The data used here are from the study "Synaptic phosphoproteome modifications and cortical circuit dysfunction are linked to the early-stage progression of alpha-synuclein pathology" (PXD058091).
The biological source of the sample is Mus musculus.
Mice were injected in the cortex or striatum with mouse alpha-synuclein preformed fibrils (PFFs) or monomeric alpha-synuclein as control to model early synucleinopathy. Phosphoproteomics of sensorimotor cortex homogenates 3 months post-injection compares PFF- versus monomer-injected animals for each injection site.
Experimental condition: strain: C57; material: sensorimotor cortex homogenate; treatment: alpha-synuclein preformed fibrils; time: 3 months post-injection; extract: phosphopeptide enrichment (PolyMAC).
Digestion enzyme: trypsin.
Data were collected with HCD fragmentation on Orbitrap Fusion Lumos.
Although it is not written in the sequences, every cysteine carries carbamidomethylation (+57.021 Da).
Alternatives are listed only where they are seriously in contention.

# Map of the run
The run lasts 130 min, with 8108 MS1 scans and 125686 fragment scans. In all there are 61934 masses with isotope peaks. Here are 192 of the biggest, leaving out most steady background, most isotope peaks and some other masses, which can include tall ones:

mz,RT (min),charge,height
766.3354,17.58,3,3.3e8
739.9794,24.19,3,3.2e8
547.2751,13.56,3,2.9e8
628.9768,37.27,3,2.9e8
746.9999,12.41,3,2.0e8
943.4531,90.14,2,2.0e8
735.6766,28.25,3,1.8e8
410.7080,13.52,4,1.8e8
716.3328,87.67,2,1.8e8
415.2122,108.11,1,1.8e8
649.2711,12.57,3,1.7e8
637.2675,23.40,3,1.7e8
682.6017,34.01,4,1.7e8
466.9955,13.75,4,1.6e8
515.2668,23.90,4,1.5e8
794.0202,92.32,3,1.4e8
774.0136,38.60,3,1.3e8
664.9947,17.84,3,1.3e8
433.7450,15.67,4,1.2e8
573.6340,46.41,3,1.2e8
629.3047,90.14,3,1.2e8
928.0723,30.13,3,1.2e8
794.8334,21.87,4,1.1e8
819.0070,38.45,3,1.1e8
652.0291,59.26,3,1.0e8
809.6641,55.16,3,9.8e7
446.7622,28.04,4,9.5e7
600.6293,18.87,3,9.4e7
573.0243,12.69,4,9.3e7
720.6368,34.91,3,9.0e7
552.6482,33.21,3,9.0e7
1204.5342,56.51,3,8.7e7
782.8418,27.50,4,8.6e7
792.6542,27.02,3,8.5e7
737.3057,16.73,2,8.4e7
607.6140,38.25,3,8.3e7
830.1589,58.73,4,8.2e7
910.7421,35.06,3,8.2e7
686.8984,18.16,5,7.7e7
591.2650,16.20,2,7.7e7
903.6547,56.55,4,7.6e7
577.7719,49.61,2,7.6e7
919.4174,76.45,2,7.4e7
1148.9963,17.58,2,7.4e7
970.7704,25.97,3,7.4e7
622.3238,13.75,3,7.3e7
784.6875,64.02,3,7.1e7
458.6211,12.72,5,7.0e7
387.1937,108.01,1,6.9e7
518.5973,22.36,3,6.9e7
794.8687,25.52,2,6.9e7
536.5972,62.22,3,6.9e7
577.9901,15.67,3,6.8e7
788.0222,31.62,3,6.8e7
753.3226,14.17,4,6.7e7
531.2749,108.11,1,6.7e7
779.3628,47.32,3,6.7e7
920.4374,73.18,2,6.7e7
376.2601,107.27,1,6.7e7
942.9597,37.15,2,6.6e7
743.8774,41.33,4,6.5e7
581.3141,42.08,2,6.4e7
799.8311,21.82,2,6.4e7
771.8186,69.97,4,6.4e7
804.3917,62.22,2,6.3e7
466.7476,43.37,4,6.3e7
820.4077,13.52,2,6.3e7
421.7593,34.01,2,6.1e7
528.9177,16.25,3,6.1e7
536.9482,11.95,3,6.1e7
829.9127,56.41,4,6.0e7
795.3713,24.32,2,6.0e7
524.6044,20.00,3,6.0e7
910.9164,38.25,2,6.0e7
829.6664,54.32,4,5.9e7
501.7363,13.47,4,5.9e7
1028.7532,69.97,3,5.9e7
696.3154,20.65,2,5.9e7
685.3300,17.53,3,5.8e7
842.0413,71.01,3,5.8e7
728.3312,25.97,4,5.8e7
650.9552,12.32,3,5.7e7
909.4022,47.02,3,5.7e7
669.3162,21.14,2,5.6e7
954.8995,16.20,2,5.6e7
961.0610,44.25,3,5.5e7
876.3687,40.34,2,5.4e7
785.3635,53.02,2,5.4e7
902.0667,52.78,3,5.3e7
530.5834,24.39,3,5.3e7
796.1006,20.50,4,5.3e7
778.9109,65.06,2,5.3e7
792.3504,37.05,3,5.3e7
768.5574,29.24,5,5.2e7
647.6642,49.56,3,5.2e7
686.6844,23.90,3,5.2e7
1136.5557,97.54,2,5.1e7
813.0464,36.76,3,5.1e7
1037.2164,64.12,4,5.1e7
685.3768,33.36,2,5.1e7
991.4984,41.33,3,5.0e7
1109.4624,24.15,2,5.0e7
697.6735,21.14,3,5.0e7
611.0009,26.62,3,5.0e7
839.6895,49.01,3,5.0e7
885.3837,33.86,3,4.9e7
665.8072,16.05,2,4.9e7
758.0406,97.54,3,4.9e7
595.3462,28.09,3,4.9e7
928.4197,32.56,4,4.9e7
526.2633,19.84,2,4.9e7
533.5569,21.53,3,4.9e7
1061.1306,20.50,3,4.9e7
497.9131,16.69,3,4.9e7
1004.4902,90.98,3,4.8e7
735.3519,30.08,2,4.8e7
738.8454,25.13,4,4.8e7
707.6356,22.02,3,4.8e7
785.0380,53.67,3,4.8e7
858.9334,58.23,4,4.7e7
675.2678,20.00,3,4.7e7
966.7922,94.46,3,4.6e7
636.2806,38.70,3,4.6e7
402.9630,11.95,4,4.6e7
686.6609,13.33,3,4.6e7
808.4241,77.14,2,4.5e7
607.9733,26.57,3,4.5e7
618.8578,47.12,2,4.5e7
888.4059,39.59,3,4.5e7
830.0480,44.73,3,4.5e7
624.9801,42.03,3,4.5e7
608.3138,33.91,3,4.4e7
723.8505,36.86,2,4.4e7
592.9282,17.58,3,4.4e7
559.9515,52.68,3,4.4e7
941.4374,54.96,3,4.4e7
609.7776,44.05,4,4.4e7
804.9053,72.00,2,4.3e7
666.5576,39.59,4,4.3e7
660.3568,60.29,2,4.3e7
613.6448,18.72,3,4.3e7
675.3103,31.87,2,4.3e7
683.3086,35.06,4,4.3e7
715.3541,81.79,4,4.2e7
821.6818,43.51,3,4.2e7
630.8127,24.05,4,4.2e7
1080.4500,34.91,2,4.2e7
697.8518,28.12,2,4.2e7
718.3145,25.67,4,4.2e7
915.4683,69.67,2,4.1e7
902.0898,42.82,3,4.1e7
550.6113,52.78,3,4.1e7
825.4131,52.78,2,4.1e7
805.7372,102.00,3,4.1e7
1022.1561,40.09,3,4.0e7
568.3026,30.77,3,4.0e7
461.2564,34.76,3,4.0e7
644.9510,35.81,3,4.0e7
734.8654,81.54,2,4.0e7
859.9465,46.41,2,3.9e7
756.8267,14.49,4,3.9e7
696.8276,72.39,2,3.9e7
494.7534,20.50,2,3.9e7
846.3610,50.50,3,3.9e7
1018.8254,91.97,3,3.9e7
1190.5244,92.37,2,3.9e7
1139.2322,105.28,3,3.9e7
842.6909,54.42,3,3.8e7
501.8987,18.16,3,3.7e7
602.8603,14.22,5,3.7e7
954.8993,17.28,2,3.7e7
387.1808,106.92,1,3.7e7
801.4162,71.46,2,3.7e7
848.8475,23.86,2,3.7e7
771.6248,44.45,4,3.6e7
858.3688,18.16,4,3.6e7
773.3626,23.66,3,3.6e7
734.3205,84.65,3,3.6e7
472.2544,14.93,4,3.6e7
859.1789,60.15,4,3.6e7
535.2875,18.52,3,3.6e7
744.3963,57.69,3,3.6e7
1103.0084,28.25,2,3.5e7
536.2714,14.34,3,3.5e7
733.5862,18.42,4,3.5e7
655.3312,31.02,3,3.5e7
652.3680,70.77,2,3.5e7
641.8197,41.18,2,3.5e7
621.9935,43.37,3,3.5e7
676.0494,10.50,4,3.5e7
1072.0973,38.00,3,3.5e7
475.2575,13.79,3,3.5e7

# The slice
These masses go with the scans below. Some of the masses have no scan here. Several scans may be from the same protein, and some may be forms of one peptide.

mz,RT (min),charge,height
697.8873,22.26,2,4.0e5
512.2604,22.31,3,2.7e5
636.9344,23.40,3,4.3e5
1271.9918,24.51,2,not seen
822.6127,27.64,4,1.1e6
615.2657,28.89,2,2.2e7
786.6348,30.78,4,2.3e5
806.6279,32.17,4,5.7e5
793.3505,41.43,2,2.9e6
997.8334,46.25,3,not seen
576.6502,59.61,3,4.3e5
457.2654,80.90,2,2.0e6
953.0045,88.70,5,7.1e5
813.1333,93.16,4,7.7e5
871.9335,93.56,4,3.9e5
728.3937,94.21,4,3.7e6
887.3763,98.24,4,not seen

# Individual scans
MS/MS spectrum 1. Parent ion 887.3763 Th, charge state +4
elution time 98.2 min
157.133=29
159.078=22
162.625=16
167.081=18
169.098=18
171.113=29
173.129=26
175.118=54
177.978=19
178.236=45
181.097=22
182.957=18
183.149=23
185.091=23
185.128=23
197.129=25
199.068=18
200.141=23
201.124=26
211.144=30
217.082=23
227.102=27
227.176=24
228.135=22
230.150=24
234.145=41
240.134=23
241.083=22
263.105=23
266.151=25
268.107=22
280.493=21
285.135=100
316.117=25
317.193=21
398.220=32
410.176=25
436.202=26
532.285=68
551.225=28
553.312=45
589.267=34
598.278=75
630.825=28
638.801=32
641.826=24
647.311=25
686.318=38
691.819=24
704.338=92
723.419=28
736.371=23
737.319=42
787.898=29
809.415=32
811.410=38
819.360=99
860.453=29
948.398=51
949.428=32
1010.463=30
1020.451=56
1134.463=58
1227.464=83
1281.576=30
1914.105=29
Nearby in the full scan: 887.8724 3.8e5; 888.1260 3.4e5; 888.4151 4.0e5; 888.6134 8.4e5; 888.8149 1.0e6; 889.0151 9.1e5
Possible sequences: {"ALLGTS[+79.9663]LLLDGVES[+79.9663]ESDEEFFDAEDGDSQAAR": 0.25, "ALLGTS[+79.9663]LLLDGVESES[+79.9663]DEEFFDAEDGDSQAAR": 0.20, "ALLGT[+79.9663]SLLLDGVES[+79.9663]ESDEEFFDAEDGDSQAAR": 0.20, "ALLGT[+79.9663]SLLLDGVESES[+79.9663]DEEFFDAEDGDSQAAR": 0.15}
Same sequence; the site is what is uncertain.
Fragment ions (top candidate): a2 (157.13); y1 (175.12); b2 (185.13); int DAE (316.12); y3 (317.19); y8++ (410.18); y5 (532.29); y6 (647.31); y7-H2O (686.32); y7 (704.34); b7 (736.37); y8 (819.36); y9 (948.40); y11 (1134.46)

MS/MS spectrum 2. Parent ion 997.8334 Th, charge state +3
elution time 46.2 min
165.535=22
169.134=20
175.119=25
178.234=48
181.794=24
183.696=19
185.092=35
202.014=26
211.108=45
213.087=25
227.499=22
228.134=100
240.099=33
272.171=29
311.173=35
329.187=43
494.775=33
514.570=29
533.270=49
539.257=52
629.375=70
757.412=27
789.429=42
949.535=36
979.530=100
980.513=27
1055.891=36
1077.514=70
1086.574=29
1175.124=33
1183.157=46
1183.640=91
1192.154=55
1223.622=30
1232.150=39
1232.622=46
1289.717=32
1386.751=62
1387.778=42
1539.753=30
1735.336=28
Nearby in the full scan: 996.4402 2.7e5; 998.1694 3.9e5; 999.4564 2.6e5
Possible sequences: {"VQTTPPPTIQGQKVGSLT[+79.9663]PPSS[+79.9663]PKTQR via the M+1 peak": 0.55, "VQTTPPPTIQGQKVGS[+79.9663]LTPPSS[+79.9663]PKTQR via the M+1 peak": 0.20, "VQTTPPPTIQGQKVGSLT[+79.9663]PPS[+79.9663]SPKTQR via the M+1 peak": 0.10}
Same sequence; the site is what is uncertain.
Fragment ions (top candidate): y1 (175.12); int PS (185.09); b2-NH3 (211.11); b2 (228.13); b3-H2O (311.17); b3 (329.19); y9++ (539.26); y5 (629.38); y9-H3PO4 (979.53); y9 (1077.51); y20-H3PO4++ (1086.57); y22-H2O++ (1223.62); y23-H3PO4++ (1232.15); y22++ (1232.62)

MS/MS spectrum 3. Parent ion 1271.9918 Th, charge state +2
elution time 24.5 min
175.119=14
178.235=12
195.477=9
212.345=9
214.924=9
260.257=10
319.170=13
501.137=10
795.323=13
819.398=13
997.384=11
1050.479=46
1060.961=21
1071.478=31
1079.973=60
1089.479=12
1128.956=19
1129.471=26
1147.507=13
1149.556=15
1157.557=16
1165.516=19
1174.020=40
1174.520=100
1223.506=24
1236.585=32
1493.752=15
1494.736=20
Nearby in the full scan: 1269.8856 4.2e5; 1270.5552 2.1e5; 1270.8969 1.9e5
Possible sequences: {"LDS[+79.9663]LSAYWNVGCCMS[+79.9663]YRGSR via the M+1 peak": 0.10, "LDSLS[+79.9663]AYWNVGCCMS[+79.9663]YRGSR via the M+1 peak": 0.10, "LDSLSAYWNVGCCMS[+79.9663]YRGS[+79.9663]R via the M+1 peak": 0.10, "LDSLSAYWNVGCCMS[+79.9663]Y[+79.9663]RGSR via the M+1 peak": 0.05}
Same sequence; the site is what is uncertain.
Fragment ions (top candidate): y1 (175.12); y3 (319.17)

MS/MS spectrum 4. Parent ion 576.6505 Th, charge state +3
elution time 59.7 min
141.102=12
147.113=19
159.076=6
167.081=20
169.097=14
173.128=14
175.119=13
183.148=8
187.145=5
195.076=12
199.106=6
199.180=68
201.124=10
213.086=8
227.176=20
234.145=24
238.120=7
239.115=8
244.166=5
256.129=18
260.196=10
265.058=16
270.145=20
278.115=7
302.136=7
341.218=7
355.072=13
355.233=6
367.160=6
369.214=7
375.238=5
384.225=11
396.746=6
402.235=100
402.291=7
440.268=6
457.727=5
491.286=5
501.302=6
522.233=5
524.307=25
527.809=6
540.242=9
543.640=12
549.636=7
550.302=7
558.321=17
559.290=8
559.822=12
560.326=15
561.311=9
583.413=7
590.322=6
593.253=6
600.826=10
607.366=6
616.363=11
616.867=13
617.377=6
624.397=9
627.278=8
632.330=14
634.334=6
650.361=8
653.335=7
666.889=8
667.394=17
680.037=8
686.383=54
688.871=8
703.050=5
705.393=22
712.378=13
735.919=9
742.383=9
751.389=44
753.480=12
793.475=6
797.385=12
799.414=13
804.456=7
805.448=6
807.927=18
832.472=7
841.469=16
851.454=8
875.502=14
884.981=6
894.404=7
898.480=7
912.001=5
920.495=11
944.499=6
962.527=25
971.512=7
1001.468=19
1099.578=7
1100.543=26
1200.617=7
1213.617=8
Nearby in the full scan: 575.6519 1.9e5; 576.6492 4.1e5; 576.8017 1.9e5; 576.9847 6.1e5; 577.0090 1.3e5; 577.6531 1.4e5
Possible sequences: {"ILSDVTHSAVFGVPASK": 0.99}
Fragment ions: y1 (147.11); a2 (199.18); b2 (227.18); y2 (234.15); int PAS-H2O (238.12); int PAS (256.13); int SDV (302.14); y4-H2O (384.23); y4 (402.24); y5 (501.30); y11++ (550.30); y6 (558.32); y12++ (600.83); y13++ (650.36); y7 (705.39); b14++ (712.38); y15-H2O++ (742.38); y15++ (751.39); y16-NH3++ (799.41); y8 (804.46); y16++ (807.93); y9 (875.50); y10 (962.53); y11 (1099.58); y12 (1200.62)

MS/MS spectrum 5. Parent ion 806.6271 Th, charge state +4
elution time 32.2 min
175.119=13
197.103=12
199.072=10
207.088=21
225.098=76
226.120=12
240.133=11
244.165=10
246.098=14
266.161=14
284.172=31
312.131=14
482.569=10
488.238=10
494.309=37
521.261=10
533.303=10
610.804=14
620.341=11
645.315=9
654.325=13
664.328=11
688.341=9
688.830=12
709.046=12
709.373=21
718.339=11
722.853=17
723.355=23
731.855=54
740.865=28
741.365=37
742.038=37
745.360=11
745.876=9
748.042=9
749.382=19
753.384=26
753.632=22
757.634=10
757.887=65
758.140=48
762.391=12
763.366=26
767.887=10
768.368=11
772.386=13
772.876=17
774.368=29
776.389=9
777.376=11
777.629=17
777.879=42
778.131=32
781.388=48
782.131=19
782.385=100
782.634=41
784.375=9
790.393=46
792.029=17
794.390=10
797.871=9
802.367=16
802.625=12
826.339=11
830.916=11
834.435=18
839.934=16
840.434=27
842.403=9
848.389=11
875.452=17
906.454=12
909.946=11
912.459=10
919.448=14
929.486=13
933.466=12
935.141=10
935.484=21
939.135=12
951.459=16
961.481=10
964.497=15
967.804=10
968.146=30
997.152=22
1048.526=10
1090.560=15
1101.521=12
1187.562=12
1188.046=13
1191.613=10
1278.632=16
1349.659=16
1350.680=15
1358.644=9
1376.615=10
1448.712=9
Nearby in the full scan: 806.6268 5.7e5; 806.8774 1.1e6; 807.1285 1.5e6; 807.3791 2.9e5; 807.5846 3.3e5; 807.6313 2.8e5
Possible sequences: {"HSSPVGRPSVGSASSSVVASTSGS[+79.9663]KEGS[+79.9663]PLHK": 0.50, "HSSPVGRPSVGSASSSVVASTS[+79.9663]GSKEGS[+79.9663]PLHK": 0.15, "HSSPVGRPSVGSASSSVVAS[+79.9663]TSGSKEGS[+79.9663]PLHK": 0.10, "HSSPVGRPSVGSASSSVVAST[+79.9663]SGSKEGS[+79.9663]PLHK": 0.10}
Same sequence; the site is what is uncertain.
Fragment ions (top candidate): a2 (197.10); b2-H2O (207.09); b2 (225.10); y2-H2O (266.16); y2 (284.17); b3 (312.13); y8++ (488.24); y4 (494.31); b14-NH3++ (645.32); b15-H2O++ (688.34); b15-NH3++ (688.83); y6 (718.34); b16-H2O++ (731.86); b16++ (740.87); b16++ iso1 (741.37); b17-H2O++ (781.39); parent-H3PO4++++ (782.13); b17++ (790.39); parent-NH3++++ (802.37); parent-NH3++++ iso1 (802.63); b18-H2O++ (830.92); b18++ (839.93); b18++ iso1 (840.43); b19++ (875.45); y10-H3PO4 (1101.52); y27++ (1358.64); y13-H3PO4 (1376.62)

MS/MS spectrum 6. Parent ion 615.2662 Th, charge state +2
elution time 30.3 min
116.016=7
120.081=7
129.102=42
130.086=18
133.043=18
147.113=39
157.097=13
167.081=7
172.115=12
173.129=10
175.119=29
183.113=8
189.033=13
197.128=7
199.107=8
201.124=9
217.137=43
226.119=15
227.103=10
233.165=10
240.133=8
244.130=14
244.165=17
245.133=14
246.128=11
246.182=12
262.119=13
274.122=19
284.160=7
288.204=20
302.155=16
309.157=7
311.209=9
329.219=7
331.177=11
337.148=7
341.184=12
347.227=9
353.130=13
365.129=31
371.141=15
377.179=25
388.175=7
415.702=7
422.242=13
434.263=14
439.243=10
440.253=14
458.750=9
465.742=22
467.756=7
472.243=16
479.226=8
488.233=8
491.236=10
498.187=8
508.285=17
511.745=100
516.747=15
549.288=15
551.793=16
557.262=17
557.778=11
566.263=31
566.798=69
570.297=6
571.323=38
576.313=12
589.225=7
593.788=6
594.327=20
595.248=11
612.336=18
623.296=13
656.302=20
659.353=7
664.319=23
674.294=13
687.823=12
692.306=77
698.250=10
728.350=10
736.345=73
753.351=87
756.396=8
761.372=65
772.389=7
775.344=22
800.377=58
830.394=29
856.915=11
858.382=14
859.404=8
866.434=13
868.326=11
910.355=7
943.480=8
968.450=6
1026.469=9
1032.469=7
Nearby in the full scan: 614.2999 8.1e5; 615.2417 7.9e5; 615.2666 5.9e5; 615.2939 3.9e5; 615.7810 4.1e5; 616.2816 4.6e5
Possible sequences: {"VGSLT[+79.9663]PPSS[+79.9663]PK": 0.70, "VGSLT[+79.9663]PPS[+79.9663]SPK": 0.30}
Same sequence; the site is what is uncertain.
Fragment ions (top candidate): a2 (129.10); y1-NH3 (130.09); y1 (147.11); b2 (157.10); b3-H2O (226.12); b3 (244.13); y2 (244.17); y7-H3PO4++ (388.18); b5-H3PO4 (440.25); y9-H3PO4++ (488.23); y10-H3PO4++ (516.75); y6-H3PO4 (594.33); y5 (595.25); y6-H2O (674.29); y6 (692.31); y7-H3PO4 (775.34); y10-H3PO4 (1032.47)

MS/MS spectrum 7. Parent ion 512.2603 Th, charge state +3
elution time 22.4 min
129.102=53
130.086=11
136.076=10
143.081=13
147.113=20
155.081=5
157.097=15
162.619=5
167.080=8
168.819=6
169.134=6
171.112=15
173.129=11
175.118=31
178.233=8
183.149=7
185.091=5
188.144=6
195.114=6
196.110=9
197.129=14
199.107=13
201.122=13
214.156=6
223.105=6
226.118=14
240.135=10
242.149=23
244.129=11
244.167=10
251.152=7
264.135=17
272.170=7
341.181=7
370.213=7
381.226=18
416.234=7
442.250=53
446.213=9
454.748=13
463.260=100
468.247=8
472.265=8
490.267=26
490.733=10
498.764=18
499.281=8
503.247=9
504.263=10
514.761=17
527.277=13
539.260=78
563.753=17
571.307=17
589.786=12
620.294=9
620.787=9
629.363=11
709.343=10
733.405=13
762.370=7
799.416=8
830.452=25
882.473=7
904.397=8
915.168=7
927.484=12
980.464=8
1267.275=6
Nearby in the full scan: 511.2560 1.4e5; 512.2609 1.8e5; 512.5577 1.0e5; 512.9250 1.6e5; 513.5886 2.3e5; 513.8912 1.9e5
Possible sequences: {"VGSLTPPSS[+79.9663]PKTQR": 0.75, "VGSLTPPSSPKT[+79.9663]QR": 0.15, "VGSLTPPS[+79.9663]SPKTQR": 0.10}
Same sequence; the site is what is uncertain.
Fragment ions (top candidate): a2 (129.10); b2 (157.10); y1 (175.12); b3-H2O (226.12); b3 (244.13); y9-H3PO4++ (490.27); y8++ (490.73); y9++ (539.26); y10++ (589.79); y5 (629.36); y13-H2O++ (709.34); y8-H3PO4 (882.47); y8 (980.46)

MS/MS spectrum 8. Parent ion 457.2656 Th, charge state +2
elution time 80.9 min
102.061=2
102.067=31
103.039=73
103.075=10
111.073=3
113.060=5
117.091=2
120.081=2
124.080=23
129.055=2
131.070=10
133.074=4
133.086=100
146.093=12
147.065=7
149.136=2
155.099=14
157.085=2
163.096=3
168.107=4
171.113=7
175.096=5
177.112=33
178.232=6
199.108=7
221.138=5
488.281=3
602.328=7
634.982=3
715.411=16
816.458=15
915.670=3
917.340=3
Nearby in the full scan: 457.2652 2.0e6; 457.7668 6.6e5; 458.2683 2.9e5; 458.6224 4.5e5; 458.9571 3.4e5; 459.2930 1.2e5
Possible sequences: {"TPLSPSRR": 0.90}
Fragment ions: a2 (171.11); b2 (199.11); y5 (602.33); y6 (715.41)

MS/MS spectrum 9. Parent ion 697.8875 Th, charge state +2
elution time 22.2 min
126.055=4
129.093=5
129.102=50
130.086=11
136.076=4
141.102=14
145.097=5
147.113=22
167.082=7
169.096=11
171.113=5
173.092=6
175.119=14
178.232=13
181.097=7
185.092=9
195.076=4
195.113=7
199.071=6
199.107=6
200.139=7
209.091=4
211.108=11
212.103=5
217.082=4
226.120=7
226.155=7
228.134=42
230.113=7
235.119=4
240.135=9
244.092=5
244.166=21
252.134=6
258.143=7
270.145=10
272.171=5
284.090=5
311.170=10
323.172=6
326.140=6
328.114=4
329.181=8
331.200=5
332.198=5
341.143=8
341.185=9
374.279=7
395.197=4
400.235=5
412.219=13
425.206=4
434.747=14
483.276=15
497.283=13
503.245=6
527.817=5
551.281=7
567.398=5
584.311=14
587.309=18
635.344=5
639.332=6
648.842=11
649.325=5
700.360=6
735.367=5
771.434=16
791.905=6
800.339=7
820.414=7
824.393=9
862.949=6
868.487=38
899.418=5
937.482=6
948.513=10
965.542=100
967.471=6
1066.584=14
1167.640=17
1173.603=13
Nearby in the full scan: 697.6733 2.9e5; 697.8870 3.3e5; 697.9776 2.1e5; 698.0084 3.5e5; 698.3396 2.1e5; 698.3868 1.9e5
Possible sequences: {"VQTTPPPTIQGQK": 0.99}
Fragment ions: y1-H2O (129.10); y1-NH3 (130.09); y1 (147.11); int TP-CO (171.11); int TP-H2O (181.10); int PP (195.11); int TP (199.11); a2 (200.14); b2-NH3 (211.11); int QT-H2O (212.10); b2 (228.13); int QT (230.11); y2-NH3 (258.14); b3-H2O (311.17); b3 (329.18); b4-H2O (412.22); y8++ (434.75); y9++ (483.28); y7 (771.43); y8 (868.49); y9-NH3 (948.51); y9 (965.54); y10 (1066.58); y11 (1167.64)

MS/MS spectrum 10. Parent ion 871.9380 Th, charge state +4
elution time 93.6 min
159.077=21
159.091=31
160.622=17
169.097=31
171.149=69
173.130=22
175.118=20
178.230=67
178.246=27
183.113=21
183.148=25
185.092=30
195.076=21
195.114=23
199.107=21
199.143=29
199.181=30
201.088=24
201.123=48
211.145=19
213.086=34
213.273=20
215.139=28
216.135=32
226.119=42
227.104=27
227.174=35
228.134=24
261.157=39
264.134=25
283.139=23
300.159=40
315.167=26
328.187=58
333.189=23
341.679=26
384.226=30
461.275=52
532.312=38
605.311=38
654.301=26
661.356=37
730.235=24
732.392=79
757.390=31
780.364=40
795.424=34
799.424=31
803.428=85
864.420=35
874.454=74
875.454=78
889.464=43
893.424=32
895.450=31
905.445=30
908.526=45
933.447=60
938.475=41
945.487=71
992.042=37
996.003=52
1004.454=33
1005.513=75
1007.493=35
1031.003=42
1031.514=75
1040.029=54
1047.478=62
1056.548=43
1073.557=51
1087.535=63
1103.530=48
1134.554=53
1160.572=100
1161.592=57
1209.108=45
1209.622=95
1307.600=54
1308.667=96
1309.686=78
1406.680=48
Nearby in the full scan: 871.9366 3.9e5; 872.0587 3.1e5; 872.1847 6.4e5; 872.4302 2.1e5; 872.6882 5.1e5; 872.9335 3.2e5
Possible sequences: {"ILSDVTHS[+79.9663]AVFGVPASKS[+79.9663]TQLLQAAAAEASLNK": 0.15, "ILSDVTHS[+79.9663]AVFGVPASKST[+79.9663]QLLQAAAAEASLNK": 0.15, "ILS[+79.9663]DVTHSAVFGVPASKS[+79.9663]TQLLQAAAAEASLNK": 0.10, "ILS[+79.9663]DVTHSAVFGVPASKST[+79.9663]QLLQAAAAEASLNK": 0.10}
Same sequence; the site is what is uncertain.
Fragment ions (top candidate): a2 (199.18); b2 (227.17); y2 (261.16); int SLN (315.17); int PASK (384.23); y4 (461.28); y5 (532.31); b12-H3PO4++ (605.31); b12++ (654.30); y6 (661.36); y7 (732.39); y16-H3PO4++ (799.42); y8 (803.43); y9 (874.45); y9 iso1 (875.45); b17++ (895.45); y10 (945.49); b9 (1004.45); y20-H2O++ (1031.00); y20-NH3++ (1031.51); y20++ (1040.03); y11-NH3 (1056.55); y11 (1073.56); b10 (1103.53); b12-H3PO4 (1209.62); b12 (1307.60); b13 (1406.68)

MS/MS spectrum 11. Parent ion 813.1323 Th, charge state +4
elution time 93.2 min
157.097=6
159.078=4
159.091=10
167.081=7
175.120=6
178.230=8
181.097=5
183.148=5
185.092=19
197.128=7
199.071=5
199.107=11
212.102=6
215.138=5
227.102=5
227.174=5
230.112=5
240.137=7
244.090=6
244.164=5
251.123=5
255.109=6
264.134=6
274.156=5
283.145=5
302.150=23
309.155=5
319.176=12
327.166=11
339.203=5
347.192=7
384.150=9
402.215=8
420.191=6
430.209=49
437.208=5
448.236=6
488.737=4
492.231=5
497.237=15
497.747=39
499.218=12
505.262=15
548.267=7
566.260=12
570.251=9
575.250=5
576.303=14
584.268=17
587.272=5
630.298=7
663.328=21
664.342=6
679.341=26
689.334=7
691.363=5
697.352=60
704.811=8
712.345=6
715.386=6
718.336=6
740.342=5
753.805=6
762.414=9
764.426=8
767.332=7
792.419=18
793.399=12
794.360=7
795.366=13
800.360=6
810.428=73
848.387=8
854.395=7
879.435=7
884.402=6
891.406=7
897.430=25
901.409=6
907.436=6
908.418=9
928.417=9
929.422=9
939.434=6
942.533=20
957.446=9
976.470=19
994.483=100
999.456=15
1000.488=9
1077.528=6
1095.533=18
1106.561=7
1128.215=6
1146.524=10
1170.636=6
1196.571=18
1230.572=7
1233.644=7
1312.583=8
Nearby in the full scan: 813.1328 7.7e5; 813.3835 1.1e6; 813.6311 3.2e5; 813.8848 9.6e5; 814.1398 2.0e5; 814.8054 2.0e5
Possible sequences: {"LGGS[+79.9663]AESLIPGFQPTQGDAFTTPSFSAGTAEK": 0.55, "LGGSAES[+79.9663]LIPGFQPTQGDAFTTPSFSAGTAEK": 0.30}
Same sequence; the site is what is uncertain.
Fragment ions (top candidate): int PS-CO (157.10); int SA (159.08); int PS-H2O (167.08); int PT-H2O (181.10); int PS (185.09); int PT (199.11); int TQ-H2O (212.10); int LI (227.17); int TQ (230.11); int PGF (302.15); int QPT-H2O (309.16); int QPT (327.17); y3 (347.19); int PGFQ (430.21); y4 (448.24); y10-H2O++ (488.74); b6-H3PO4 (497.24); y10++ (497.75); int PTQGD (499.22); y5 (505.26); y11++ (548.27); int PTQGDA (570.25); y6 (576.30); b7-H3PO4 (584.27); y7 (663.33); b8-H3PO4 (697.35); b9-H3PO4 (810.43); y9-H2O (879.44); y9 (897.43); b9 (908.42); y10-H2O (976.47); y10 (994.48); y11-H2O (1077.53); y11 (1095.53); y12 (1196.57)

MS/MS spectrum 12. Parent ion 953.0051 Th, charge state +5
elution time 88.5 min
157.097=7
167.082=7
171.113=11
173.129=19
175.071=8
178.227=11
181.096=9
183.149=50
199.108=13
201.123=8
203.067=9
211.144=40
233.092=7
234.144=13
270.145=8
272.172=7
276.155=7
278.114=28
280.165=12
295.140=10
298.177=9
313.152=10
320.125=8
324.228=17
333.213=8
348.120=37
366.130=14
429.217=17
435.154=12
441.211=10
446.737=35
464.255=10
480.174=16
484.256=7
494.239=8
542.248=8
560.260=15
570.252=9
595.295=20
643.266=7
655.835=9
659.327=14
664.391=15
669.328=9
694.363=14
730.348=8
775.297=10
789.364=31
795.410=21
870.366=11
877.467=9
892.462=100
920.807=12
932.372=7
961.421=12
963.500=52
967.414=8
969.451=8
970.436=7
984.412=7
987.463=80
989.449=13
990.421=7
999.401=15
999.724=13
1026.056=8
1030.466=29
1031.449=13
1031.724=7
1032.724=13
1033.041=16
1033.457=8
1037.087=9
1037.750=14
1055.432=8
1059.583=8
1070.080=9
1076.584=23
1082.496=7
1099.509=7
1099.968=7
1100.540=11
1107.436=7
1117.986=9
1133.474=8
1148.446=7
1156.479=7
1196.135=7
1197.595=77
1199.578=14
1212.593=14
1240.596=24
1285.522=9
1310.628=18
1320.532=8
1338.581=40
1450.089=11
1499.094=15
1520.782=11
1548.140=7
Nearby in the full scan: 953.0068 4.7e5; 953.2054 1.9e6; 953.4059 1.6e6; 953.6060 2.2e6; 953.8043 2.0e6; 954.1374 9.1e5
Possible sequences: unidentified

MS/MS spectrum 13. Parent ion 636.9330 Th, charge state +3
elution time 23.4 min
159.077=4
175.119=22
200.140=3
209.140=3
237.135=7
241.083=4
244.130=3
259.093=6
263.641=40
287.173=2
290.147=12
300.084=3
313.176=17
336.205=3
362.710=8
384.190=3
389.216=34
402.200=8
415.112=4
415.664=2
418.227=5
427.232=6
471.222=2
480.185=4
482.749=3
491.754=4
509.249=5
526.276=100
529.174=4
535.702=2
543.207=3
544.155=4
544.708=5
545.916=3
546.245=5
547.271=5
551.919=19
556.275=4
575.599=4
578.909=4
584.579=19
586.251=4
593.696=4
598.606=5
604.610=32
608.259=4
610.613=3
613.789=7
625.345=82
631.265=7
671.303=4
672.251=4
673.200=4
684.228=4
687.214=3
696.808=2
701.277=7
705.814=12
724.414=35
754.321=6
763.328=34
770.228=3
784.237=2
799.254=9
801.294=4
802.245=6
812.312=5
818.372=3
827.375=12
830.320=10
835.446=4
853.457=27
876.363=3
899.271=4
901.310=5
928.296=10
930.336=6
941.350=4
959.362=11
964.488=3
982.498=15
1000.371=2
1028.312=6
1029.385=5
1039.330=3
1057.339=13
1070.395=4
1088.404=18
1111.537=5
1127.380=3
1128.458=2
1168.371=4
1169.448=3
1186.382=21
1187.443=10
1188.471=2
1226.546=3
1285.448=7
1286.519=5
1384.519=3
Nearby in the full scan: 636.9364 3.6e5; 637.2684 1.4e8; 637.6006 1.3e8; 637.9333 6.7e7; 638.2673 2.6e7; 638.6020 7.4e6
Possible sequences: no peptide assigned

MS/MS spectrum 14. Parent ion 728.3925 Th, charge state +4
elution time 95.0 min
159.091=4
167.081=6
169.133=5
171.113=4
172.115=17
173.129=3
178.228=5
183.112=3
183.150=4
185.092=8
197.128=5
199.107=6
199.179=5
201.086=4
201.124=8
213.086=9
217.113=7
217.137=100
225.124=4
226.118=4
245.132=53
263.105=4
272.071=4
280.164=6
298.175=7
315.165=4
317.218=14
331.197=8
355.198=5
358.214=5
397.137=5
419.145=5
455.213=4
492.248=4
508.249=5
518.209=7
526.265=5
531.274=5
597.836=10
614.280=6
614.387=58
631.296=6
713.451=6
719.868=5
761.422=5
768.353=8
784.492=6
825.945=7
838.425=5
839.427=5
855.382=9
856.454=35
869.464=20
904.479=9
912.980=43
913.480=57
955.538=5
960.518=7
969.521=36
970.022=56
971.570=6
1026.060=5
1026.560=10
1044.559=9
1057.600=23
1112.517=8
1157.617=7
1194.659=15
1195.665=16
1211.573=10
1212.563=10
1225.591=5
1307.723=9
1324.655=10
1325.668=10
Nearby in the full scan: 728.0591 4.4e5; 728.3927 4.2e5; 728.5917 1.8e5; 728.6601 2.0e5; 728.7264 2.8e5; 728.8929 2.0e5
Possible sequences: no reliable match

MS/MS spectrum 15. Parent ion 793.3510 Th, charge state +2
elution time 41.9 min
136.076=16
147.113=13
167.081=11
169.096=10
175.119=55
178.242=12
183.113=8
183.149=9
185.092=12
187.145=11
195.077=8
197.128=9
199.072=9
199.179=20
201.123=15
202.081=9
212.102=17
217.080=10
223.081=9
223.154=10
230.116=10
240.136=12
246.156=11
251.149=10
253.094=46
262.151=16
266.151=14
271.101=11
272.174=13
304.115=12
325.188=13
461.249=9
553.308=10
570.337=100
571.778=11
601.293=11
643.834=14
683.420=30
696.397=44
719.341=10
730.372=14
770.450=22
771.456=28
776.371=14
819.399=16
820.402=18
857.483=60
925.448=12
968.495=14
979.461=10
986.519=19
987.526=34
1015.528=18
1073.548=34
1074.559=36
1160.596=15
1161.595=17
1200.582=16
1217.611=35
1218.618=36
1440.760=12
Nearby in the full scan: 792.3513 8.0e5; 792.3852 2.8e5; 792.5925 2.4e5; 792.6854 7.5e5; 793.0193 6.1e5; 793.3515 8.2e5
Possible sequences: {"NSS[+79.9663]GSSESSLPNLAR": 0.80, "NS[+79.9663]SGSSESSLPNLAR": 0.20}
Same sequence; the site is what is uncertain.
Fragment ions (top candidate): y1 (175.12); b2 (202.08); y2 (246.16); b3-H3PO4 (271.10); int SSE (304.12); int LPN (325.19); y5-NH3 (553.31); y5 (570.34); y6 (683.42); y7 (770.45); y8 (857.48); y9 (986.52); y10 (1073.55); y10 iso1 (1074.56); y11 (1160.60); y11 iso1 (1161.60); y12-NH3 (1200.58); y12 (1217.61); y12 iso1 (1218.62)

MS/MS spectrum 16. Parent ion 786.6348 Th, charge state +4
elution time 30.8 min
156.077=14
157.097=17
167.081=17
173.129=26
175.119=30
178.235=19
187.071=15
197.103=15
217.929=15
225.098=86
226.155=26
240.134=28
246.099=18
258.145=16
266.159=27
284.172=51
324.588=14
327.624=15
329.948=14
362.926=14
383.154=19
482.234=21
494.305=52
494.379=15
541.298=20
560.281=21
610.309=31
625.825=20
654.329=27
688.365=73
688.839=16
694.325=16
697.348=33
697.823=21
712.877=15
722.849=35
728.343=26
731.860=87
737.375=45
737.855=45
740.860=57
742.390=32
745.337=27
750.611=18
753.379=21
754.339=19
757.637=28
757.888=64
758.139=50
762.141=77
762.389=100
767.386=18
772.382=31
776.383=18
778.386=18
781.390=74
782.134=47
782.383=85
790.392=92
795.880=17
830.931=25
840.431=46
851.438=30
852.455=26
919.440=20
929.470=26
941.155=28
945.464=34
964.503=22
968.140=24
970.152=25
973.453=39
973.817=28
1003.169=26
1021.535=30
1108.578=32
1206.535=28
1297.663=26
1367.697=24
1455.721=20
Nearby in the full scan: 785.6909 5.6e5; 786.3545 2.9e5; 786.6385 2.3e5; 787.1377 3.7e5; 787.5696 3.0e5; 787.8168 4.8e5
Possible sequences: {"HSSPVGRPSVGSASSSVVASTSGSKEGS[+79.9663]PLHK": 0.70, "HSSPVGRPSVGSASSSVVASTSGS[+79.9663]KEGSPLHK": 0.10}
Same sequence; the site is what is uncertain.
Fragment ions (top candidate): int VG (157.10); int EG (187.07); a2 (197.10); b2 (225.10); int KE-H2O (240.13); int KE (258.15); y2-H2O (266.16); y2 (284.17); y4 (494.31); b18+++ (560.28); b13++ (610.31); b15-NH3++ (688.84); b15++ (697.35); y13++ (697.82); b16-H2O++ (731.86); b16++ (740.86); parent-H3PO4++++ (762.14); parent-H3PO4++++ iso1 (762.39); b17-H2O++ (781.39); parent-H2O++++ (782.13); parent-NH3++++ (782.38); b17++ (790.39); b18-H2O++ (830.93); y18++ (919.44); y9-H3PO4 (964.50); y30+++ (973.82); y10-H3PO4 (1021.54); y11-H3PO4 (1108.58); y11 (1206.54); y14-H3PO4 (1367.70)

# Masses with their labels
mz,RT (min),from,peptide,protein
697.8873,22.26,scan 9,VQTTPPPTIQGQK,Aak1
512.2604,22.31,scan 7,VGSLTPPSS[+79.9663]PKTQR (site uncertain),Aak1
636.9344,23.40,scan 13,not assigned,-
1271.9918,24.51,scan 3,LDS[+79.9663]LSAYWNVGCCMS[+79.9663]YRGSR via the M+1 peak (only a guess),"Vps13c, if the peptide is right"
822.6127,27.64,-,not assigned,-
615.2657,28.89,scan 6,VGSLT[+79.9663]PPSS[+79.9663]PK (site uncertain),Aak1
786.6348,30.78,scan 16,HSSPVGRPSVGSASSSVVASTSGSKEGS[+79.9663]PLHK (site uncertain),Clip2
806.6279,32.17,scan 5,HSSPVGRPSVGSASSSVVASTSGS[+79.9663]KEGS[+79.9663]PLHK (site uncertain),Clip2
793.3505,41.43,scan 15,NSS[+79.9663]GSSESSLPNLAR (site uncertain),Aak1
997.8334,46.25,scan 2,VQTTPPPTIQGQKVGSLT[+79.9663]PPSS[+79.9663]PKTQR via the M+1 peak (site uncertain),Aak1
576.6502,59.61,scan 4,ILSDVTHSAVFGVPASK,Aak1
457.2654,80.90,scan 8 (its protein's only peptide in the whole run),TPLSPSRR,Spata31h-ps1 (rests on one peptide)
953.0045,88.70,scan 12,not assigned,-
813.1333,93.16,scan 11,LGGS[+79.9663]AESLIPGFQPTQGDAFTTPSFSAGTAEK (site uncertain),Aak1
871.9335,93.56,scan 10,ILSDVTHS[+79.9663]AVFGVPASKS[+79.9663]TQLLQAAAAEASLNK (only a guess),"Aak1, if the peptide is right"
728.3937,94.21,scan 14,not assigned,-
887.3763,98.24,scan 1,ALLGTS[+79.9663]LLLDGVES[+79.9663]ESDEEFFDAEDGDSQAAR (only a guess),"Vps13c, if the peptide is right"

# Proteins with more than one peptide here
- Scans 2, 4, 6, 7, 9, 11 and 15: 7 peptides of AP2-associated protein kinase 1 (Aak1, Q3UHJ0). These scans cover residues 601-627, 633-649, 726-757 and 934-948 of its 959 residues. Scan 10 may belong here too.